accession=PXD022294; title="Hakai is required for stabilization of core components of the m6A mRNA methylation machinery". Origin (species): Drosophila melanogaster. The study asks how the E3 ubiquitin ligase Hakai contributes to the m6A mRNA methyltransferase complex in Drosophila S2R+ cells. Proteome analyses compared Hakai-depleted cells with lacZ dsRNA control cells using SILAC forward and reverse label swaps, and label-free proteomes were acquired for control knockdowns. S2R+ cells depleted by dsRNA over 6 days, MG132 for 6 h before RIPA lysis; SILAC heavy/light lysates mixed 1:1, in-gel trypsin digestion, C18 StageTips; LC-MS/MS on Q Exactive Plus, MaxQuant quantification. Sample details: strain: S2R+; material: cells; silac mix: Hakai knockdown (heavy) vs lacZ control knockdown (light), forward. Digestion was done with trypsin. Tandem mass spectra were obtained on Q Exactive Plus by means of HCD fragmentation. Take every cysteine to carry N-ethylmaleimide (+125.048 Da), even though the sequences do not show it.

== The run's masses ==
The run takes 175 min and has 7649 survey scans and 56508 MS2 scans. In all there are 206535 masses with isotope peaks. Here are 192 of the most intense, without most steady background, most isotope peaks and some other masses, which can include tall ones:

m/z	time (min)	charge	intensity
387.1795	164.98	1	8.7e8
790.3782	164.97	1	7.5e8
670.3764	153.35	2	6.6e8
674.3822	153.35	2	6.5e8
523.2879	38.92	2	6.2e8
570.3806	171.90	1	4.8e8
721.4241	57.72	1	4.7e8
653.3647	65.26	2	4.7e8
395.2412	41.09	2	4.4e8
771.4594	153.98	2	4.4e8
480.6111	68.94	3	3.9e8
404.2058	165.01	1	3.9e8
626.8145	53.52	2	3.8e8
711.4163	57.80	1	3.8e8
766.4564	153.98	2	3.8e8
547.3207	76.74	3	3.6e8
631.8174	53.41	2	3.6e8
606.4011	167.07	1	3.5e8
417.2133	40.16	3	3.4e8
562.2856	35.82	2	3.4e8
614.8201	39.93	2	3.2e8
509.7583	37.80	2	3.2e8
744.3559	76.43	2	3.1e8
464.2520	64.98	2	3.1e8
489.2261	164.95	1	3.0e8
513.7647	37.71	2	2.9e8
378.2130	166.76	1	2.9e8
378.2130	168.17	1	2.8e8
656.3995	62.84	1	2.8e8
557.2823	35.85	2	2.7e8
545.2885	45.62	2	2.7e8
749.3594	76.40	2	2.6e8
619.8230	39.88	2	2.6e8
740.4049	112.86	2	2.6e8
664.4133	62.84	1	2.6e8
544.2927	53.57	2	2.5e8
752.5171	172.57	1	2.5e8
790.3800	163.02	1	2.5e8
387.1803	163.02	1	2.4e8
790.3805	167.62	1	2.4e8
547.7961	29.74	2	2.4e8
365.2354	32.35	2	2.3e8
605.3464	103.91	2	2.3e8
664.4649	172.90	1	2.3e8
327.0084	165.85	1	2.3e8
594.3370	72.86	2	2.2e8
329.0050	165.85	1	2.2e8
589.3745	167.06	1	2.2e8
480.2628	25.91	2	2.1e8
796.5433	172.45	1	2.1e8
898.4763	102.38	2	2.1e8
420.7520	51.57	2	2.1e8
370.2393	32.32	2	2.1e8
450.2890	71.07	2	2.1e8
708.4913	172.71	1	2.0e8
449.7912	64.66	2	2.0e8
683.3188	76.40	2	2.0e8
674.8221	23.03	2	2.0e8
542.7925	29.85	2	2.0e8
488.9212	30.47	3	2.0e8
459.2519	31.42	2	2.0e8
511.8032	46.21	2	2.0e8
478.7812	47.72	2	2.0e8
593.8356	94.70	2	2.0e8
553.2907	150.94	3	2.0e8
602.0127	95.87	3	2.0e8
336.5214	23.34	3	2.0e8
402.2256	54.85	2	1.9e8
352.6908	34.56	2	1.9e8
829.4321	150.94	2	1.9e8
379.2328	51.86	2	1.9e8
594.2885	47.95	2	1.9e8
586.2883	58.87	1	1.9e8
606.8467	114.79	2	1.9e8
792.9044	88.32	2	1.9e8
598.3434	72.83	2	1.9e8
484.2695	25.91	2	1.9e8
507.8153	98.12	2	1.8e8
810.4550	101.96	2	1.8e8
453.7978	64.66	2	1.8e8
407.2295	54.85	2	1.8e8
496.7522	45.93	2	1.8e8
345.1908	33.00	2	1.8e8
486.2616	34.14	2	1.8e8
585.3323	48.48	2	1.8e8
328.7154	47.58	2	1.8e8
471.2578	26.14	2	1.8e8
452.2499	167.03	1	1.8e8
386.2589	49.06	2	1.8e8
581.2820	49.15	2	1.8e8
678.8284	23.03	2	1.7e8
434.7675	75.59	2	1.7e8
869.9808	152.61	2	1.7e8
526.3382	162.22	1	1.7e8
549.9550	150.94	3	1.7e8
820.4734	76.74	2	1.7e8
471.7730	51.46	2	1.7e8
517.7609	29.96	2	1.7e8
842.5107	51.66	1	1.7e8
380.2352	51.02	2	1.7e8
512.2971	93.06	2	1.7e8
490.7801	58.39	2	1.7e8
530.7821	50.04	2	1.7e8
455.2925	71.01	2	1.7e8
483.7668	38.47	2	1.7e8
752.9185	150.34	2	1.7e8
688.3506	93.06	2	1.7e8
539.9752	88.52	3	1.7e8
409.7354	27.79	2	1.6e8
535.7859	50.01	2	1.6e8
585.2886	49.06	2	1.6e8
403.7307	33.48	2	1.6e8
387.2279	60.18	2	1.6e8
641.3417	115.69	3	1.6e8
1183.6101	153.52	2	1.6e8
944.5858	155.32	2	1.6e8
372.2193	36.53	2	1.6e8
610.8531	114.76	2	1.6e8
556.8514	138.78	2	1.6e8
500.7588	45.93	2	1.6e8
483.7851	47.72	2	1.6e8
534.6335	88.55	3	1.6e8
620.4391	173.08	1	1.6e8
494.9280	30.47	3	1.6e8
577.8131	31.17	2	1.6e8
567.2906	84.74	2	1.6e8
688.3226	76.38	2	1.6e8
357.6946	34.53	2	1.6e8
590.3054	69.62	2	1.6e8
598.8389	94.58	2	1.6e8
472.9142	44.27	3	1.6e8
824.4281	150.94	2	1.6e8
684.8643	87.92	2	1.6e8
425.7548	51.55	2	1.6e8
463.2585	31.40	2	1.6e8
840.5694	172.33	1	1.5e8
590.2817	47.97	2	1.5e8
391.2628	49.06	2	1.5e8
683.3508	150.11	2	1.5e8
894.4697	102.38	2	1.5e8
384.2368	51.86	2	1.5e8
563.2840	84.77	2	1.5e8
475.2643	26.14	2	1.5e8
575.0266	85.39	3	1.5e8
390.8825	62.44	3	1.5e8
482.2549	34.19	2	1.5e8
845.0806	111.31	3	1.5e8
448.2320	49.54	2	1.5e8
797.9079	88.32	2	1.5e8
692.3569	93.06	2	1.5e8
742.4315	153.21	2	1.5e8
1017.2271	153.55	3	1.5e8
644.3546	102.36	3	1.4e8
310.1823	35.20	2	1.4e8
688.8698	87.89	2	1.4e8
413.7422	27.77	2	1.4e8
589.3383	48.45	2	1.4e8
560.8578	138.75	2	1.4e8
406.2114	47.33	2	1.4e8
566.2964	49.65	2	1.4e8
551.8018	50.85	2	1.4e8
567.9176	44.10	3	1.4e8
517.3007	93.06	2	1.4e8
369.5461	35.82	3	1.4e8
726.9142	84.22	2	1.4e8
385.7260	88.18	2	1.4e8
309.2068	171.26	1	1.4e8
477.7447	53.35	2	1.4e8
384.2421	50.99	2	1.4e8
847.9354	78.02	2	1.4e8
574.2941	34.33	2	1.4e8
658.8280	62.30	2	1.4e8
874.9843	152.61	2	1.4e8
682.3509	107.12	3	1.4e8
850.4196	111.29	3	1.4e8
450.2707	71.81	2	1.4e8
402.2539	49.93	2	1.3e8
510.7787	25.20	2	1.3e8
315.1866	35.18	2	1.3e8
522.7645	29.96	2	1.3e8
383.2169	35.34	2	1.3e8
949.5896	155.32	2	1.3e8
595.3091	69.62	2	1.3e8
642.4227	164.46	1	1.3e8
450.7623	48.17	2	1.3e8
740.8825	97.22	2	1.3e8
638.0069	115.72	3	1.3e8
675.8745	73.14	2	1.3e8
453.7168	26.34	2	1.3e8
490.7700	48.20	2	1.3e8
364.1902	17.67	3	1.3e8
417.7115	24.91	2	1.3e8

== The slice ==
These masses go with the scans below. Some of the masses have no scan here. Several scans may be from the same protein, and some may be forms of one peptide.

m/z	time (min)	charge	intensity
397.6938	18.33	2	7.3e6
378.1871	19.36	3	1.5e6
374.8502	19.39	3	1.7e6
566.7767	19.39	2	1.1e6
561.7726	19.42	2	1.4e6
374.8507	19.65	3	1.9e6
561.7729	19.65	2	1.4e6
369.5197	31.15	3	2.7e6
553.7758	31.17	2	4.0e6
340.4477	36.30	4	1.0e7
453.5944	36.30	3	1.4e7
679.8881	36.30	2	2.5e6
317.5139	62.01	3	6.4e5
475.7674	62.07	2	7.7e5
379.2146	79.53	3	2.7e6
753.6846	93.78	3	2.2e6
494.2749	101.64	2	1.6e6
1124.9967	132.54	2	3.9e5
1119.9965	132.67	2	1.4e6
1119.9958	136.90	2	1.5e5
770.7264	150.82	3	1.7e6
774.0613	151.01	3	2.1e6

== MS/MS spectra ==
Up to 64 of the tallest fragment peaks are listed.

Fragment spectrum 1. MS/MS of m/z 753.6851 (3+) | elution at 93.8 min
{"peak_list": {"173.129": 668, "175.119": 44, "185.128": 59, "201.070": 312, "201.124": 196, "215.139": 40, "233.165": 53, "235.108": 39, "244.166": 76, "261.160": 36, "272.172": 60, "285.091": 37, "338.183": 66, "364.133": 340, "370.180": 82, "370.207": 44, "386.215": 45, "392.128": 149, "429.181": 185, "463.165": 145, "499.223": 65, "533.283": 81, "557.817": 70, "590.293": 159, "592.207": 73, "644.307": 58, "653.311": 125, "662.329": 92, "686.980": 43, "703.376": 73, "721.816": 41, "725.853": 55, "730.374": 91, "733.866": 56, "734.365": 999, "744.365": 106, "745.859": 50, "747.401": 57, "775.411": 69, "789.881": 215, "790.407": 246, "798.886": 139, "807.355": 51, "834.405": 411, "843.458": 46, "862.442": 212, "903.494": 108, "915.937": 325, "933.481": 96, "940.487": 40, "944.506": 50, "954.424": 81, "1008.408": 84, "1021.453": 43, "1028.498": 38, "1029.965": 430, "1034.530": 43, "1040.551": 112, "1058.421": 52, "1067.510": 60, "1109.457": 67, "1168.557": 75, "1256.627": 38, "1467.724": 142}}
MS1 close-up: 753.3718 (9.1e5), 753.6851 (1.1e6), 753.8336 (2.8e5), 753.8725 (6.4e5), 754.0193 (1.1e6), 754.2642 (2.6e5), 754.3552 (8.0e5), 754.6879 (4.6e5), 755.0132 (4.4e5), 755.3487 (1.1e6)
Ions assigned: y1+ = 185.128, y3+ = 370.207, y5+ = 590.293, y6+ = 703.376, y7+ = 790.407, y8+ = 903.494, y9+ = 1040.551, y11+ = 1256.627, y13+ = 1467.724, y13++ = 734.365, y14++ = 798.886, y15++ = 834.405, y16++ = 915.937, y17++ = 1029.965, y17+++ = 686.980, b2+ = 201.124, b3+ = 429.181, y13-NH3++ = 725.853, y14-H2O++ = 789.881, y17-NH3++ = 1021.453, a2+ = 173.129, int YA = 235.108, int HLS = 338.183, int CY-CO = 364.133, int CY = 392.128, int CYA = 463.165, int CYAE = 592.207
Peptide: SICYAEPNSEHLSIGYANR[Label:13C(6)15N(4)]
Certainty: 99%
Protein: Protein-lysine N-methyltransferase SMYD4 (Smyd4-4, Q7KMH5)

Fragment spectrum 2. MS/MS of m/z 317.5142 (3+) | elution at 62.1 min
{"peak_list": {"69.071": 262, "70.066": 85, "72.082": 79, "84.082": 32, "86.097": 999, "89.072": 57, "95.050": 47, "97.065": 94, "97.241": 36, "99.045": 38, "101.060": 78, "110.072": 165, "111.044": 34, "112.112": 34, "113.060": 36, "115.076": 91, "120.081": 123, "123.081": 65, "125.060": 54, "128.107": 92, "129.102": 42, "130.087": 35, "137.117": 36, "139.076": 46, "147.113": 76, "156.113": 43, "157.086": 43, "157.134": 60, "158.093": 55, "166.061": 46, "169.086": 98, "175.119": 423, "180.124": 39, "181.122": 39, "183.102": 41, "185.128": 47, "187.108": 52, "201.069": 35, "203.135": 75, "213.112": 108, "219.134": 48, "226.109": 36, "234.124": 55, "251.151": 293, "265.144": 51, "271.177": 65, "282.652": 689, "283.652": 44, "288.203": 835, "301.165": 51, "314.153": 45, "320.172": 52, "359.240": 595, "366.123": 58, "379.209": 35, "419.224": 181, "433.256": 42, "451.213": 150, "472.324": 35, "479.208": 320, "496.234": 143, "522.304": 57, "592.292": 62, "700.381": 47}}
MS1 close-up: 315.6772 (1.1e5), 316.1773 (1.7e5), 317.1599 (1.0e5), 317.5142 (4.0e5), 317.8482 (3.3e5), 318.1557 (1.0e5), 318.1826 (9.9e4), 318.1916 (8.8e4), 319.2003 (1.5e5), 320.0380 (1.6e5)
Ions assigned: y1+ = 175.119, y2+ = 288.203, y3+ = 359.240, y3++ = 180.124, y4+ = 472.324, y5+ = 700.381, y6++ = 419.224, b2+ = 251.151, b3+ = 479.208, b4+ = 592.292, y1-NH3+ = 158.093, y2-NH3+ = 271.177, a3+ = 451.213, int IA-CO = 157.134, int IA = 185.128, int HC = 366.123, immonium L/I = 86.097, immonium H = 110.072
Peptide: IHCIALR
Certainty: 99%
Protein: Protein-lysine N-methyltransferase SMYD4 (Smyd4-4, Q7KMH5)

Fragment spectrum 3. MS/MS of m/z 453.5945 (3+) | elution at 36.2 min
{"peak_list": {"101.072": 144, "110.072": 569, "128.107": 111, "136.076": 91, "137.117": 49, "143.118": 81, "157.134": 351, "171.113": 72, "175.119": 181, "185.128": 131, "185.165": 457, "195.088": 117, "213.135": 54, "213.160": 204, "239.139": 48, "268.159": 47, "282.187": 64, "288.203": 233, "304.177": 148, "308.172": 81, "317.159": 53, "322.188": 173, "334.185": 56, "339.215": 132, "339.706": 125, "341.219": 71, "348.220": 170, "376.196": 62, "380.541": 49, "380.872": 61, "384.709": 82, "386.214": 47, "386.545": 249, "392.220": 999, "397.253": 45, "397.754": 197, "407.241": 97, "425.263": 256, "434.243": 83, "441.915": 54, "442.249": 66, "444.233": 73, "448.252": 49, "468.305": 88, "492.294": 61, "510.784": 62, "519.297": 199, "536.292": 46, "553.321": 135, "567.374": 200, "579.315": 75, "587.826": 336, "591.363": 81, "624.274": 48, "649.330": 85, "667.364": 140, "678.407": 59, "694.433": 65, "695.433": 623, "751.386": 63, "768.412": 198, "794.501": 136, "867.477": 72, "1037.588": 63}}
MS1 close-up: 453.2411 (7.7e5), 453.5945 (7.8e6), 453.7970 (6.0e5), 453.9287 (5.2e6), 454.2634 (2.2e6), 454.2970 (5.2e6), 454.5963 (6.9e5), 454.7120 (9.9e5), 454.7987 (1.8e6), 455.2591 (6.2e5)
Ions assigned: y1+ = 175.119, y2+ = 288.203, y3+ = 425.263, y3++ = 213.135, y4+ = 553.321, y5+ = 667.364, y5++ = 334.185, y6+ = 768.412, y6++ = 384.709, y7+ = 867.477, y7++ = 434.243, y9+ = 1037.588, y9++ = 519.297, y10++ = 587.826, y10+++ = 392.220, b2+ = 185.128, b3+ = 322.188, b5+ = 492.294, b6+ = 591.363, b10++ = 536.292, y6-NH3+ = 751.386, y6-NH3++ = 376.196, y9-NH3++ = 510.784, y10-NH3++ = 579.315, b3-H2O+ = 304.177, a2+ = 157.134, int GL-CO = 143.118, int GL = 171.113, int LV-CO = 185.165, int HG = 195.088, int LV = 213.160, int IHG = 308.172, int HGLV = 407.241, immonium Q = 101.072, immonium H = 110.072
Peptide: AIHGLVTNQHLR
Certainty: 99%
Protein: Protein-lysine N-methyltransferase SMYD4 (Smyd4-4, Q7KMH5)

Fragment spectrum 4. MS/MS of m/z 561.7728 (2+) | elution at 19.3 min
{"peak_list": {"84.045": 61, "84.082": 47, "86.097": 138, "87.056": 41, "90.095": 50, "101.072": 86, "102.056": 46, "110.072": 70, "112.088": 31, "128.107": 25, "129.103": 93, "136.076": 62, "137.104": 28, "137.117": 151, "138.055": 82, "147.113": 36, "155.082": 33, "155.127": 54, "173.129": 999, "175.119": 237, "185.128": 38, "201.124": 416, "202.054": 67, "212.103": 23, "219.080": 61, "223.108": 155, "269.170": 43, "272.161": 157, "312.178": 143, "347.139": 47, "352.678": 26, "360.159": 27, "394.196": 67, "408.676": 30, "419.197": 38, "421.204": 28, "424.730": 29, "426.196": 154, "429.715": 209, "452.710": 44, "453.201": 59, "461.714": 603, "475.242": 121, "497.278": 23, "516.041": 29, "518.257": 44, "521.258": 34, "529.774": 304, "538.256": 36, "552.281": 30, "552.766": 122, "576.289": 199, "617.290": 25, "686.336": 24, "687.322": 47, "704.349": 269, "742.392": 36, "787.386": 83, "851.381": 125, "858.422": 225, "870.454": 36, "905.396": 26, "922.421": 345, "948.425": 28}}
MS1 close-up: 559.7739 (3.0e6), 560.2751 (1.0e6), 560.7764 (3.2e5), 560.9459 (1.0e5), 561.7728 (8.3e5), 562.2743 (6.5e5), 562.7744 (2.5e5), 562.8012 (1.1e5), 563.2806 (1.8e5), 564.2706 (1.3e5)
Ions assigned: y1+ = 175.119, y2+ = 312.178, y3+ = 475.242, y4+ = 576.289, y5+ = 704.349, y5++ = 352.678, y6+ = 851.381, y6++ = 426.196, y7+ = 922.421, y7++ = 461.714, y8++ = 518.257, b2+ = 201.124, b3+ = 272.161, b4+ = 419.197, b8+ = 948.425, y5-H2O+ = 686.336, y5-NH3+ = 687.322, y6-CH4SO+ = 787.386, y6-CH4SO++ = 394.196, y7-CH4SO+ = 858.422, y7-NH3+ = 905.396, y7-CH4SO++ = 429.715, y7-H2O++ = 452.710, y7-NH3++ = 453.201, a2+ = 173.129, precursor-CH4SO++ = 529.774, precursor-H2O++ = 552.766, int IA = 185.128, int AM[Oxidation] = 219.080, int AM[Oxidation]Q = 347.139, immonium Q-NH3 = 84.045, immonium L/I = 86.097, immonium Q = 101.072, immonium H = 110.072, immonium R-NH3 = 112.088, immonium Y = 136.076
Peptide: SIAM[Oxidation]QTYHR
Certainty: 99%
Protein: Protein-lysine N-methyltransferase SMYD4 (Smyd4-4, Q7KMH5)

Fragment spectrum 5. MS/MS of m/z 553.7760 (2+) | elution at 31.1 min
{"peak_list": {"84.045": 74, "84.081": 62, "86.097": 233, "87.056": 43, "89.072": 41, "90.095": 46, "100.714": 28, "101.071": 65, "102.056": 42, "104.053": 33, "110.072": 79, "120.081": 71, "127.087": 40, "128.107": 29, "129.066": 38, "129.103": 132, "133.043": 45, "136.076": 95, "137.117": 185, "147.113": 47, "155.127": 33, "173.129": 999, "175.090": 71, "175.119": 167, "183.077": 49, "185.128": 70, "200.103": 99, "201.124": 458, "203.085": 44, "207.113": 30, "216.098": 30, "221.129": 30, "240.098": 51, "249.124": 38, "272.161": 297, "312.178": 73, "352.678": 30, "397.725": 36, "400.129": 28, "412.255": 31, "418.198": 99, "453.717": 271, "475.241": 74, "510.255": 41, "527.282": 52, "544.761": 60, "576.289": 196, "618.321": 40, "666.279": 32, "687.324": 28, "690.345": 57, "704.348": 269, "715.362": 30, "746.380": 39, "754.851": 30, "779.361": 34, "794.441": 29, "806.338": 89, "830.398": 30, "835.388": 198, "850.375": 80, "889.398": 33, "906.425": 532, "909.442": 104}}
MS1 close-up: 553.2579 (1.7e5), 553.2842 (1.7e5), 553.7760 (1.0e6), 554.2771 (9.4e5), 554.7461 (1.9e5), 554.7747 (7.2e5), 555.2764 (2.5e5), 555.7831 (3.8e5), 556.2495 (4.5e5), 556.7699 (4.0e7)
Relative to scan 4, this peptide measures about 15.99 Da lighter. Shared peaks include that scan's b2+, b3+, y1+, y2+, y3+, y4+, y5+ and y5++. Shifted by that mass, divided by the ion's charge: scan 4's y6+ to 835.388, y6++ to 418.198, y7+ to 906.425, y7++ to 453.717, y8++ to 510.255.
Ions assigned: y1+ = 175.119, y2+ = 312.178, y3+ = 475.241, y4+ = 576.289, y5+ = 704.348, y5++ = 352.678, y6+ = 835.388, y6++ = 418.198, y7+ = 906.425, y7++ = 453.717, y8++ = 510.255, b2+ = 201.124, b3+ = 272.161, y5-NH3+ = 687.324, y7-NH3+ = 889.398, a2+ = 173.129, int AM-CO = 175.090, int IA = 185.128, int AM = 203.085, immonium Q-NH3 = 84.045, immonium L/I = 86.097, immonium Q = 101.071, immonium M = 104.053, immonium H = 110.072, immonium Y = 136.076
Peptide: SIAMQTYHR
Certainty: 99%
Protein: Protein-lysine N-methyltransferase SMYD4 (Smyd4-4, Q7KMH5)

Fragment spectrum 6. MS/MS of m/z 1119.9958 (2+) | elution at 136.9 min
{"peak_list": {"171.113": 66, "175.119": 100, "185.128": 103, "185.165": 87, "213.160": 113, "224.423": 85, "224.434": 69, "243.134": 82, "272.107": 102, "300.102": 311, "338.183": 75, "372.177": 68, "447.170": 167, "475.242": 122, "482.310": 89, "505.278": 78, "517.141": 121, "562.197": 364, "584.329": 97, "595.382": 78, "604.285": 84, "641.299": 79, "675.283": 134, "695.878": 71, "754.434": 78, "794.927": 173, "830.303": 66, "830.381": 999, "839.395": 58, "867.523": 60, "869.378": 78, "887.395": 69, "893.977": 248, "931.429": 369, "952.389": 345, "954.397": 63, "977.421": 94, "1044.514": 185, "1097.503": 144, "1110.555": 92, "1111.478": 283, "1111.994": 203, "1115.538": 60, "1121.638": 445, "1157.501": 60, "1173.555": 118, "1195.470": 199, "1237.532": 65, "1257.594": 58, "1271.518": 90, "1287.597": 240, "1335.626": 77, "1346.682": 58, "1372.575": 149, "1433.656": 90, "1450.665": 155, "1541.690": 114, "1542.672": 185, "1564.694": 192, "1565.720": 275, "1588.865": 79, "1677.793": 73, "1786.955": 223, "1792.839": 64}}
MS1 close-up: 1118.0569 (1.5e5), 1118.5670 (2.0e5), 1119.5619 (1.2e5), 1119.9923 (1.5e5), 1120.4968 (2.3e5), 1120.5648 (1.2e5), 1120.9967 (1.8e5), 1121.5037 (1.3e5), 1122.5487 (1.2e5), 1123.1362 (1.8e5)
Ions assigned: y1+ = 175.119, y2+ = 338.183, y3+ = 475.242, y4+ = 604.285, y6+ = 830.381, y7+ = 931.429, y8+ = 1044.514, y9+ = 1173.555, y10+ = 1287.597, y11+ = 1450.665, y12+ = 1564.694, y13+ = 1677.793, y13++ = 839.395, b2+ = 300.102, b3+ = 447.170, b4+ = 562.197, b5+ = 675.283, b7+ = 952.389, b9+ = 1195.470, a2+ = 272.107, precursor-NH3++ = 1111.478, int EL = 243.134
Peptide: CAFDLNYNELTPEEHYR
Certainty: 99%
Protein: Protein-lysine N-methyltransferase SMYD4 (Smyd4-4, Q7KMH5)

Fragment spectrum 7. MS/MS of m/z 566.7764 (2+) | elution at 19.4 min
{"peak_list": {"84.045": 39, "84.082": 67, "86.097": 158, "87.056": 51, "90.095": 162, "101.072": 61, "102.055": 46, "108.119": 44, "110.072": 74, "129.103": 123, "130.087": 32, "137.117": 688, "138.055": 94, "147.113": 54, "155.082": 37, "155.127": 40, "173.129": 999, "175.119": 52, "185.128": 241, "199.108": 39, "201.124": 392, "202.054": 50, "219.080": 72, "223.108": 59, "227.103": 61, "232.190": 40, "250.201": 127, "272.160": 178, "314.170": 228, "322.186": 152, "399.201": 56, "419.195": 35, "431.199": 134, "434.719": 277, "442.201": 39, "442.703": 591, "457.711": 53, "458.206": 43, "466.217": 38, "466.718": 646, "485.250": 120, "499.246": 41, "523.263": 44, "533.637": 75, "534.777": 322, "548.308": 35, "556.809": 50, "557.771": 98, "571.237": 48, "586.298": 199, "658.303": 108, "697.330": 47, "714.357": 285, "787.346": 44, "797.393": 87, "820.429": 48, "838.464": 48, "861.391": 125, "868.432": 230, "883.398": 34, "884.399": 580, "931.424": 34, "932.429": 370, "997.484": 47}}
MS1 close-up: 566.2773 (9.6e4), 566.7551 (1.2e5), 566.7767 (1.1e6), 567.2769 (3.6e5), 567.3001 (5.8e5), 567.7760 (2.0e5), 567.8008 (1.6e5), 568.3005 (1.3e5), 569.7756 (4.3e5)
Compared with scan 4, the neutral mass is about 10.01 Da heavier. Shared peaks include scan 4's b2+, b3+ and b4+. Moved by the same mass: scan 4's y1+ to 185.128, y2+ to 322.186, y3+ to 485.250, y4+ to 586.298, y5+ to 714.357.
Ions assigned: y1+ = 185.128, y2+ = 322.186, y3+ = 485.250, y4+ = 586.298, y5+ = 714.357, y6+ = 861.391, y6++ = 431.199, y7+ = 932.429, y7++ = 466.718, y8++ = 523.263, b2+ = 201.124, b3+ = 272.160, b4+ = 419.195, y5-NH3+ = 697.330, y6-CH4SO+ = 797.393, y6-CH4SO++ = 399.201, y7-CH4SO+ = 868.432, y7-CH4SO++ = 434.719, y7-H2O++ = 457.711, y7-NH3++ = 458.206, a2+ = 173.129, precursor-CH4SO++ = 534.777, precursor-H2O++ = 557.771, int AM[Oxidation] = 219.080, immonium Q-NH3 = 84.045, immonium L/I = 86.097, immonium Q = 101.072, immonium H = 110.072
Peptide: SIAM[Oxidation]QTYHR[Label:13C(6)15N(4)]
Certainty: 99%
Protein: Protein-lysine N-methyltransferase SMYD4 (Smyd4-4, Q7KMH5)

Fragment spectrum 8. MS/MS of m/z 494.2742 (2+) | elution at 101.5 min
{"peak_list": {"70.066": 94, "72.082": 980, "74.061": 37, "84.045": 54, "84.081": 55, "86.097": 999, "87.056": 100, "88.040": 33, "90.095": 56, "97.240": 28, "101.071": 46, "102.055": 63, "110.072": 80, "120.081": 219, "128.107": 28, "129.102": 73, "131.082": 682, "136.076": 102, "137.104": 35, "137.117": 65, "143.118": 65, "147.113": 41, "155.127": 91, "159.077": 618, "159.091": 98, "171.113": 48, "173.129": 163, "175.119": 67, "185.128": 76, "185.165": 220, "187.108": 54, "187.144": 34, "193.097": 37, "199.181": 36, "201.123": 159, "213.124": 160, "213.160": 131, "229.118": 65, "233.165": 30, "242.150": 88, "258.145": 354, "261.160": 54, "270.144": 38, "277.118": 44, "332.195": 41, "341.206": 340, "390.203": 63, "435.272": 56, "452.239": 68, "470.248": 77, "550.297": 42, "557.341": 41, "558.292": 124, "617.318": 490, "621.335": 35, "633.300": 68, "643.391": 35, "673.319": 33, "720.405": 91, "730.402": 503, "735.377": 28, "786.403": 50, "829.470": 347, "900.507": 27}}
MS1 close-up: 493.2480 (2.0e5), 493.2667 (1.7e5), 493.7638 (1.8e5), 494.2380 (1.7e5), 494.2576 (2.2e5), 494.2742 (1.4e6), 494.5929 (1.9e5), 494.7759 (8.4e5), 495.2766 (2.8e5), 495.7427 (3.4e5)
Ions assigned: y1+ = 155.127, y2+ = 341.206, y3+ = 470.248, y4+ = 617.318, y5+ = 730.402, y6+ = 829.470, y7+ = 900.507, b2+ = 159.077, b3+ = 258.145, y1-H2O+ = 137.117, y3-H2O+ = 452.239, a2+ = 131.082, int AV-CO = 143.118, int AV = 171.113, int VL-CO = 185.165, int VL = 213.160, int LF-CO = 233.165, int LF = 261.160, int FE = 277.118, int LFE = 390.203, immonium V = 72.082, immonium E-H2O = 84.045, immonium L/I = 86.097, immonium E = 102.055, immonium F = 120.081, immonium W = 159.091
Peptide: SAVLFEWK[Label:13C(6)15N(2)]
Certainty: 99%
Protein: Protein-lysine N-methyltransferase SMYD4 (Smyd4-4, Q7KMH5)

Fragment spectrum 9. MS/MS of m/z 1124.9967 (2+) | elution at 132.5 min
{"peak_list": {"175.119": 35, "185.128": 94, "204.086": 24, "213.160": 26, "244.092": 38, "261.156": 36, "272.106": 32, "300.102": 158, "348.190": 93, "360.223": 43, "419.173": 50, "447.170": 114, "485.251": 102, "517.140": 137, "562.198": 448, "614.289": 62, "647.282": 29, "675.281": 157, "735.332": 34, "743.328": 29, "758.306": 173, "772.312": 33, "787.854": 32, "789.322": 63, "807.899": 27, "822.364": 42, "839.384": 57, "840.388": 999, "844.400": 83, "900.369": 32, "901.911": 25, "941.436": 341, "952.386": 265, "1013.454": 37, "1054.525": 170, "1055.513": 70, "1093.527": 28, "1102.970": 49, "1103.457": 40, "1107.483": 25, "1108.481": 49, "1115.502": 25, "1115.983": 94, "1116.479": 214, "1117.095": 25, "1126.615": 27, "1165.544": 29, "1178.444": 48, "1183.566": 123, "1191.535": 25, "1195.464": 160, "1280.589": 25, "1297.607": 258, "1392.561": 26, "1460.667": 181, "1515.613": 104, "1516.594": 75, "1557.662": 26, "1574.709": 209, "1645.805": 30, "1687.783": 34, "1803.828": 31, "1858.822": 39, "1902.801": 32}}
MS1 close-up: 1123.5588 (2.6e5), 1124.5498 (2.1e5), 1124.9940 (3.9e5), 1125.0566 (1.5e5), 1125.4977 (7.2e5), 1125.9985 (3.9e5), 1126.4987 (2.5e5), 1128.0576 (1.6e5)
Compared with scan 6, the neutral mass is about 10.00 Da heavier. The peaks in common include scan 6's b2+, b3+, b4+, b5+, b7+ and b9+. Moved by the same mass: that scan's y1+ to 185.128, y2+ to 348.190, y3+ to 485.251, y4+ to 614.289, y6+ to 840.388.
Ions assigned: y1+ = 185.128, y2+ = 348.190, y3+ = 485.251, y4+ = 614.289, y5+ = 743.328, y6+ = 840.388, y7+ = 941.436, y8+ = 1054.525, y9+ = 1183.566, y10+ = 1297.607, y11+ = 1460.667, y12+ = 1574.709, y12++ = 787.854, y13+ = 1687.783, y13++ = 844.400, y14++ = 901.911, b2+ = 300.102, b3+ = 447.170, b4+ = 562.198, b5+ = 675.281, b6+ = 789.322, b7+ = 952.386, b9+ = 1195.464, y9-H2O+ = 1165.544, y10-NH3+ = 1280.589, y12-NH3+ = 1557.662, b9-NH3+ = 1178.444, b11-NH3+ = 1392.561, a2+ = 272.106, a3+ = 419.173, a5+ = 647.282, precursor-H2O++ = 1115.983, precursor-NH3++ = 1116.479, int NE = 244.092
Peptide: CAFDLNYNELTPEEHYR[Label:13C(6)15N(4)]
Certainty: 99%
Protein: Protein-lysine N-methyltransferase SMYD4 (Smyd4-4, Q7KMH5)

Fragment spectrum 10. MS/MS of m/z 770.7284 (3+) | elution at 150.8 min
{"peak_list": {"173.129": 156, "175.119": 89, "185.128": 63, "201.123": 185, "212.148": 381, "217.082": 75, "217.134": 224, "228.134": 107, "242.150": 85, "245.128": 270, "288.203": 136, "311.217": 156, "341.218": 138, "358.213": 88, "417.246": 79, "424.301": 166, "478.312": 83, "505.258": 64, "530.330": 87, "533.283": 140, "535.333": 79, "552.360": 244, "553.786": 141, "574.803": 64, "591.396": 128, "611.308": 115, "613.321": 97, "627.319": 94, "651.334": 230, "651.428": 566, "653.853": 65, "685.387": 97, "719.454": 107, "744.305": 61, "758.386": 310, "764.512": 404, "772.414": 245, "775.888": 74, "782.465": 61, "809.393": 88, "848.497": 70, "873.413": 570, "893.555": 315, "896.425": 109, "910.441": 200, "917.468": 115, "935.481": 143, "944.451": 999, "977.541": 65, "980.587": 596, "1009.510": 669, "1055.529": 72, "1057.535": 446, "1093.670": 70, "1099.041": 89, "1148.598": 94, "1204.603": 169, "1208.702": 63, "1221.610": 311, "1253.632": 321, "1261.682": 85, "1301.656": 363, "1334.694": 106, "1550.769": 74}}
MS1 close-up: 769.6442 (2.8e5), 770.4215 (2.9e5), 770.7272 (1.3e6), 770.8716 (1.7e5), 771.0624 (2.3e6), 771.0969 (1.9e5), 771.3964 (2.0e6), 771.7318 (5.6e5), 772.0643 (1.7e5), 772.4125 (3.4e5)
Ions assigned: y1+ = 175.119, y2+ = 288.203, y3+ = 417.246, y4+ = 530.330, y5+ = 758.386, y6+ = 873.413, y7+ = 944.451, y8+ = 1057.535, y9+ = 1204.603, y10+ = 1301.656, y10++ = 651.334, y15++ = 917.468, y17++ = 1055.529, y18++ = 1099.041, b2+ = 201.123, b8+ = 910.441, b9+ = 1009.510, b9++ = 505.258, b10++ = 553.786, b11+ = 1253.632, b11++ = 627.319, a2+ = 173.129, int IA = 185.128, int PF-CO = 217.134, int QV = 228.134, int PF = 245.128, int PFI = 358.213, int PHAQV = 533.283
Peptide: LSFEPHAQVPFIADCLELR
Certainty: 99%
Protein: Protein-lysine N-methyltransferase SMYD4 (Smyd4-4, Q7KMH5)

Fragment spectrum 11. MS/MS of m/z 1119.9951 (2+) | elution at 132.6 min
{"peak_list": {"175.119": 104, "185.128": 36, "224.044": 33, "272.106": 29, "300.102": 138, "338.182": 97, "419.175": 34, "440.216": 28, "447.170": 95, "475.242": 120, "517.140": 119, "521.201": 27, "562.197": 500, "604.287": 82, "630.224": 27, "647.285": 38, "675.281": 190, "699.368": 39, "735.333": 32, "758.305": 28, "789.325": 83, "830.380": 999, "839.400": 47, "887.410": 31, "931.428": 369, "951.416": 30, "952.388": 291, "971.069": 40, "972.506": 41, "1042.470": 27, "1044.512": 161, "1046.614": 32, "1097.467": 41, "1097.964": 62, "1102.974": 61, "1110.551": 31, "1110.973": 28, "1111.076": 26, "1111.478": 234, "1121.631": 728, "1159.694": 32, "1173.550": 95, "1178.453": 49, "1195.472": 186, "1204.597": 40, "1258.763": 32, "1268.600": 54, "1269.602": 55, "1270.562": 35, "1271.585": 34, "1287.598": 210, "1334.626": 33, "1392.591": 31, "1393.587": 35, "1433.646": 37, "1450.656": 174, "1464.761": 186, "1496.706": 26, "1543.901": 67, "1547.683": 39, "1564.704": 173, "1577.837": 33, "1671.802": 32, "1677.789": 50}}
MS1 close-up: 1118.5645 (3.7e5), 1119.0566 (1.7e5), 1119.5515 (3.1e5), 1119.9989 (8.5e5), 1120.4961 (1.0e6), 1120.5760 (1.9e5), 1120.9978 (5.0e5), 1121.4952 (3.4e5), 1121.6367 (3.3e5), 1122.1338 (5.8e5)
Same precursor as scan 6, but 4 min earlier. Recurring here: scan 6's y7+, y8+, y9+, y10+, y11+, y12+, y13+ and y13++.
Ions assigned: y1+ = 175.119, y2+ = 338.182, y3+ = 475.242, y4+ = 604.287, y6+ = 830.380, y7+ = 931.428, y8+ = 1044.512, y9+ = 1173.550, y10+ = 1287.598, y11+ = 1450.656, y12+ = 1564.704, y13+ = 1677.789, y13++ = 839.400, b2+ = 300.102, b3+ = 447.170, b4+ = 562.197, b5+ = 675.281, b6+ = 789.325, b7+ = 952.388, b9+ = 1195.472, y10-NH3+ = 1270.562, y11-NH3+ = 1433.646, y12-NH3+ = 1547.683, b9-NH3+ = 1178.453, b11-NH3+ = 1392.591, a2+ = 272.106, a3+ = 419.175, a5+ = 647.285, precursor-NH3++ = 1111.478, int NYNE = 521.201, b11-NH3+ isotope = 1393.587
Peptide: CAFDLNYNELTPEEHYR
Certainty: 99%
Protein: Protein-lysine N-methyltransferase SMYD4 (Smyd4-4, Q7KMH5)

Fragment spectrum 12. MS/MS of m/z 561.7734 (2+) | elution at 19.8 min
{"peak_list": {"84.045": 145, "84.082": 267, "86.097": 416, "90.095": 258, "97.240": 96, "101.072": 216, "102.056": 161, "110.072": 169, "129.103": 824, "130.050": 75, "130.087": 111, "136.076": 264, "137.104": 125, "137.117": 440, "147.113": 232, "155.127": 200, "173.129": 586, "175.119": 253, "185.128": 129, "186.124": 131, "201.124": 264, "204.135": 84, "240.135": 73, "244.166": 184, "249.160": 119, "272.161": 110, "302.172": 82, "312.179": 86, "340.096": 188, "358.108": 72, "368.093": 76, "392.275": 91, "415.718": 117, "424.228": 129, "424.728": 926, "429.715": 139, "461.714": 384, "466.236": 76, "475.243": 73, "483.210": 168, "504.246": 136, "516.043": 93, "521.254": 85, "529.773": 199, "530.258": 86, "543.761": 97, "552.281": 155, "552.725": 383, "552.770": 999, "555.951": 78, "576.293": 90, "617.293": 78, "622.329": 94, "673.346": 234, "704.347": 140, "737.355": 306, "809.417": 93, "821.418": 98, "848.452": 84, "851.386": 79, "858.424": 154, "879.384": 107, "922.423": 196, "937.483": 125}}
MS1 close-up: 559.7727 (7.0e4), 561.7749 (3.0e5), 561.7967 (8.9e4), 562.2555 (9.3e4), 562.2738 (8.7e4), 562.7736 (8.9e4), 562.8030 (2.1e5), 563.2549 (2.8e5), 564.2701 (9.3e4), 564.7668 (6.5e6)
Same precursor as scan 4 and at about the same time. Recurring here: that scan's y1+, y2+, y3+, y4+, y5+, y6+, y7+ and y7++.
Ions assigned: y1+ = 175.119, y2+ = 312.179, y3+ = 475.243, y4+ = 576.293, y5+ = 704.347, y6+ = 851.386, y7+ = 922.423, y7++ = 461.714, b2+ = 201.124, b3+ = 272.161, y7-CH4SO+ = 858.424, y7-CH4SO++ = 429.715, a2+ = 173.129, a3+ = 244.166, precursor-CH4SO++ = 529.773, precursor-H2O++ = 552.770, immonium Q-NH3 = 84.045, immonium L/I = 86.097, immonium Q = 101.072, immonium H = 110.072, immonium Y = 136.076
Peptide: SIAM[Oxidation]QTYHR
Certainty: 99%
Protein: Protein-lysine N-methyltransferase SMYD4 (Smyd4-4, Q7KMH5)

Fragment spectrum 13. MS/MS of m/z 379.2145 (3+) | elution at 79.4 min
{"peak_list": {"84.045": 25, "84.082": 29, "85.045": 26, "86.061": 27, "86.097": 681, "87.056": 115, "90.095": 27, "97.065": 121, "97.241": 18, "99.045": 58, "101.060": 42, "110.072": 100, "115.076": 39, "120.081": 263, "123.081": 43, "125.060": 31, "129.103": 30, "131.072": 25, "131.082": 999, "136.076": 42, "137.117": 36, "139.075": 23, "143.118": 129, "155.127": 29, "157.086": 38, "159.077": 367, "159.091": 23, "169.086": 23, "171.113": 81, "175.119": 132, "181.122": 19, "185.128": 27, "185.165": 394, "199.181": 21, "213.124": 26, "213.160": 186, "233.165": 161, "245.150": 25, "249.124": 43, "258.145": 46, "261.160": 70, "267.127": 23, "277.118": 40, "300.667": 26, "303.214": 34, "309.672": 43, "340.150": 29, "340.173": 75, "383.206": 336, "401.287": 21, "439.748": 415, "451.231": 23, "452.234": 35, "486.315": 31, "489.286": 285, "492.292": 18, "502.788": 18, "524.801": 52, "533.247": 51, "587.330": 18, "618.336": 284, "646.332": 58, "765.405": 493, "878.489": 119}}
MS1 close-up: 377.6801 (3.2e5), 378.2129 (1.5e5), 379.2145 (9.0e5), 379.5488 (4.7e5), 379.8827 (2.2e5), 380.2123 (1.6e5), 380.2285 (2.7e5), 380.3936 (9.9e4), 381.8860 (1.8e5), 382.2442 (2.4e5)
Against scan 8, this peptide measures about 148.09 Da heavier. Recurring here: that scan's b2+ and b3+. Shifted by that mass: that scan's y1+ to 303.214 (y2+ here), y3+ to 618.336 (y4+ here), y4+ to 765.405 (y5+ here), y5+ to 878.489 (y6+ here).
Ions assigned: y1+ = 175.119, y2+ = 303.214, y3++ = 245.150, y4+ = 618.336, y4++ = 309.672, y5+ = 765.405, y5++ = 383.206, y6+ = 878.489, y6++ = 439.748, y8++ = 524.801, b2+ = 159.077, b3+ = 258.145, y4-H2O++ = 300.667, a2+ = 131.082, int AV-CO = 143.118, int AV = 171.113, int VL-CO = 185.165, int VL = 213.160, int LF-CO = 233.165, int FE-CO = 249.124, int LF = 261.160, int FE = 277.118, immonium E-H2O = 84.045, immonium K-NH3 = 84.082, immonium L/I = 86.097, immonium F = 120.081, immonium W = 159.091
Peptide: SAVLFEWKR
Certainty: 99%
Protein: Protein-lysine N-methyltransferase SMYD4 (Smyd4-4, Q7KMH5)

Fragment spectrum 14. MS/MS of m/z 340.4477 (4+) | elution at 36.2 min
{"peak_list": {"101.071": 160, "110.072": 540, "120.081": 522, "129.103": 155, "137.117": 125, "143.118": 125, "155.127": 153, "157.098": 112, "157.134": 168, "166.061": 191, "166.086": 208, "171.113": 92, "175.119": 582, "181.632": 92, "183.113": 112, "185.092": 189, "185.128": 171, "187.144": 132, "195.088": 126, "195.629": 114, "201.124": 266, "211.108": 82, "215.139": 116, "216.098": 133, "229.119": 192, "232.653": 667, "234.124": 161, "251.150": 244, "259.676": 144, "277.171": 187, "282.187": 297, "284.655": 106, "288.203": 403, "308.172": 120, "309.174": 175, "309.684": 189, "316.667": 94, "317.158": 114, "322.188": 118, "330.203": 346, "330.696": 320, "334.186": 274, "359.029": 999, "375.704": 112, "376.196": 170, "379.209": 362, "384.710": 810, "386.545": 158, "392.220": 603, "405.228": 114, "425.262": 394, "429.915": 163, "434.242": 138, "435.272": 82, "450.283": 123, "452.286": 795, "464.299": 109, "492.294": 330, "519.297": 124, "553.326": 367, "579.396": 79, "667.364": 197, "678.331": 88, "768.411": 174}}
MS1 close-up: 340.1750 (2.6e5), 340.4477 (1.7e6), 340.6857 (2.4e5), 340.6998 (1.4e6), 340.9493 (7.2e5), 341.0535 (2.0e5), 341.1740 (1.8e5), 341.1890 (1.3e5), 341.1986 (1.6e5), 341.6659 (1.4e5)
The same neutral mass as scan 3, at another charge and at about the same time. The peaks in common include that scan's y4+, y5+, y5++, y6+, y6++, y7++, y9++ and y10+++.
Ions assigned: y1+ = 175.119, y2+ = 288.203, y3+ = 425.262, y4+ = 553.326, y5+ = 667.364, y5++ = 334.186, y6+ = 768.411, y6++ = 384.710, y7++ = 434.242, y9++ = 519.297, y10+++ = 392.220, y11+++ = 429.915, b2+ = 185.128, b3+ = 322.188, b4+ = 379.209, b5+ = 492.294, y6-H2O++ = 375.704, y6-NH3++ = 376.196, a2+ = 157.134, a5+ = 464.299, int GL-CO = 143.118, int GL = 171.113, int VT-H2O = 183.113, int HG = 195.088, int VT = 201.124, int TN = 216.098, int IH = 251.150, int IHG = 308.172, immonium Q = 101.071, immonium H = 110.072
Peptide: AIHGLVTNQHLR
Certainty: 99%
Protein: Protein-lysine N-methyltransferase SMYD4 (Smyd4-4, Q7KMH5)

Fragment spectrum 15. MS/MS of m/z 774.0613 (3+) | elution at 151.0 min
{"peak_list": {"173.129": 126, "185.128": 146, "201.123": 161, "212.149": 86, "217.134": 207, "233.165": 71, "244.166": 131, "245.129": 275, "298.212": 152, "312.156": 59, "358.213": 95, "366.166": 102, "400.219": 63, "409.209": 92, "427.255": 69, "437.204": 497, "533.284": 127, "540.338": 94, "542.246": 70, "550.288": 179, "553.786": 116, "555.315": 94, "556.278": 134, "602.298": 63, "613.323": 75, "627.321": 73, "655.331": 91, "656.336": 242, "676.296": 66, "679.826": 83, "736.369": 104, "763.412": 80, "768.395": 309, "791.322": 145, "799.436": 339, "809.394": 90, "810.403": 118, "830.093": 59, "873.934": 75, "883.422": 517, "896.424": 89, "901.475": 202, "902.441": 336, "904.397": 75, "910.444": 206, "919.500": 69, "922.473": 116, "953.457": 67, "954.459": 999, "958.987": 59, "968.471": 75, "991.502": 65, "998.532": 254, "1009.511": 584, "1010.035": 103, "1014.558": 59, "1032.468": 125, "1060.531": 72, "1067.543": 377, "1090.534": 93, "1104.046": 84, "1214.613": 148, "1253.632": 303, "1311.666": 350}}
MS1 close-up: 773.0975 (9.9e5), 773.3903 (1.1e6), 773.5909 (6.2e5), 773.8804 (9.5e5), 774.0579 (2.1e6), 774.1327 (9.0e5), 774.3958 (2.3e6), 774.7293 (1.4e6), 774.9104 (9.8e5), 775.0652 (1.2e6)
Against scan 10, the neutral mass is about 10.00 Da heavier. Recurring here: that scan's b2+, b8+, b9+, b10++, b11+ and b11++. Shifted by that mass: that scan's y3+ to 427.255, y4+ to 540.338, y5+ to 768.395, y6+ to 883.422, y7+ to 954.459.
Ions assigned: y1+ = 185.128, y2+ = 298.212, y3+ = 427.255, y4+ = 540.338, y5+ = 768.395, y6+ = 883.422, y7+ = 954.459, y8+ = 1067.543, y9+ = 1214.613, y10+ = 1311.666, y10++ = 656.336, y15++ = 922.473, y17++ = 1060.531, y18++ = 1104.046, y18+++ = 736.369, b2+ = 201.123, b8+ = 910.444, b9+ = 1009.511, b10++ = 553.786, b11+ = 1253.632, b11++ = 627.321, b5-H2O+ = 556.278, b9-H2O+ = 991.502, a2+ = 173.129, int PF-CO = 217.134, int PF = 245.129, int PFI = 358.213, int PHAQV = 533.284
Peptide: LSFEPHAQVPFIADCLELR[Label:13C(6)15N(4)]
Certainty: 99%
Protein: Protein-lysine N-methyltransferase SMYD4 (Smyd4-4, Q7KMH5)

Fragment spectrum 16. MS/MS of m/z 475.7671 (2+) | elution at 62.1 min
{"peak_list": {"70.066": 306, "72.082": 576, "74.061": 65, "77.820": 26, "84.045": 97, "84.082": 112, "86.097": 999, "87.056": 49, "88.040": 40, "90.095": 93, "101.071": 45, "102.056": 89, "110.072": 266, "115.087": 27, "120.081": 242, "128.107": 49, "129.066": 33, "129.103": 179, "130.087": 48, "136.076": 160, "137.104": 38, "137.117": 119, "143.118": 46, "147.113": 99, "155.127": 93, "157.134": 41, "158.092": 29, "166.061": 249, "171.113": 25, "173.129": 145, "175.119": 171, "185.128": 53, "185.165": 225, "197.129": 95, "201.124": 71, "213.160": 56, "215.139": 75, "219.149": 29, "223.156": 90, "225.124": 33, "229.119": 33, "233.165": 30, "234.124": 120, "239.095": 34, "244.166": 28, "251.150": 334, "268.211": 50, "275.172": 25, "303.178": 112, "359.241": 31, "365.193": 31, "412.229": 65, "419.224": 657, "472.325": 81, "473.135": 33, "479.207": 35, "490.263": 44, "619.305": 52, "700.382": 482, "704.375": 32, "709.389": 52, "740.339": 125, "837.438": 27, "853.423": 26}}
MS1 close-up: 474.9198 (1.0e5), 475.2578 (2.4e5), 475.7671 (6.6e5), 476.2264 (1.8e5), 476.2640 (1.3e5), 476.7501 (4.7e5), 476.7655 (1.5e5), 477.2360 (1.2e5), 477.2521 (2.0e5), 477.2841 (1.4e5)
The same neutral mass as scan 2, in a different charge state and at about the same time. The peaks in common include that scan's b2+, b3+, y1+, y3+, y4+, y5+ and y6++.
Ions assigned: y1+ = 175.119, y3+ = 359.241, y4+ = 472.325, y5+ = 700.382, y6+ = 837.438, y6++ = 419.224, b2+ = 251.150, b3+ = 479.207, y1-NH3+ = 158.092, a2+ = 223.156, int IA-CO = 157.134, int IA = 185.128, immonium L/I = 86.097, immonium H = 110.072
Peptide: IHCIALR
Certainty: 99%
Protein: Protein-lysine N-methyltransferase SMYD4 (Smyd4-4, Q7KMH5)

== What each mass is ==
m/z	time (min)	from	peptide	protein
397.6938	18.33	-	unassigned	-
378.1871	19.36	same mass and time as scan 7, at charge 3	SIAM[Oxidation]QTYHR[Label:13C(6)15N(4)]	Smyd4-4
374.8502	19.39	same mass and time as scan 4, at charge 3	SIAM[Oxidation]QTYHR	Smyd4-4
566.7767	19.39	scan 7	SIAM[Oxidation]QTYHR[Label:13C(6)15N(4)]	Smyd4-4
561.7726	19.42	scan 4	SIAM[Oxidation]QTYHR	Smyd4-4
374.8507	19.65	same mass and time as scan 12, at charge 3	SIAM[Oxidation]QTYHR	Smyd4-4
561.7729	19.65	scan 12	SIAM[Oxidation]QTYHR	Smyd4-4
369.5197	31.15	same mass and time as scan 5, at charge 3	SIAMQTYHR	Smyd4-4
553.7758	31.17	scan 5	SIAMQTYHR	Smyd4-4
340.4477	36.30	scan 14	AIHGLVTNQHLR	Smyd4-4
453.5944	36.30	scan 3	AIHGLVTNQHLR	Smyd4-4
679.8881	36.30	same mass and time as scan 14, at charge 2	AIHGLVTNQHLR	Smyd4-4
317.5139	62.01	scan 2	IHCIALR	Smyd4-4
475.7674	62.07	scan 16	IHCIALR	Smyd4-4
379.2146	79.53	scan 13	SAVLFEWKR	Smyd4-4
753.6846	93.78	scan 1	SICYAEPNSEHLSIGYANR[Label:13C(6)15N(4)]	Smyd4-4
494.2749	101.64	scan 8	SAVLFEWK[Label:13C(6)15N(2)]	Smyd4-4
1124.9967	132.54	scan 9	CAFDLNYNELTPEEHYR[Label:13C(6)15N(4)]	Smyd4-4
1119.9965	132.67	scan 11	CAFDLNYNELTPEEHYR	Smyd4-4
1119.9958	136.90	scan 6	CAFDLNYNELTPEEHYR	Smyd4-4
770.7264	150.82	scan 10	LSFEPHAQVPFIADCLELR	Smyd4-4
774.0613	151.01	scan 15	LSFEPHAQVPFIADCLELR[Label:13C(6)15N(4)]	Smyd4-4

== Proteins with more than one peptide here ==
- Scans 1, 2, 3, 4, 5, 6, 7, 8, 9, 10, 11, 12, 13, 14, 15 and 16: 8 peptides of Protein-lysine N-methyltransferase SMYD4 (Smyd4-4, Q7KMH5). These scans cover residues 96-123, 172-190, 259-267, 283-289 and 317-345 of its 573 residues.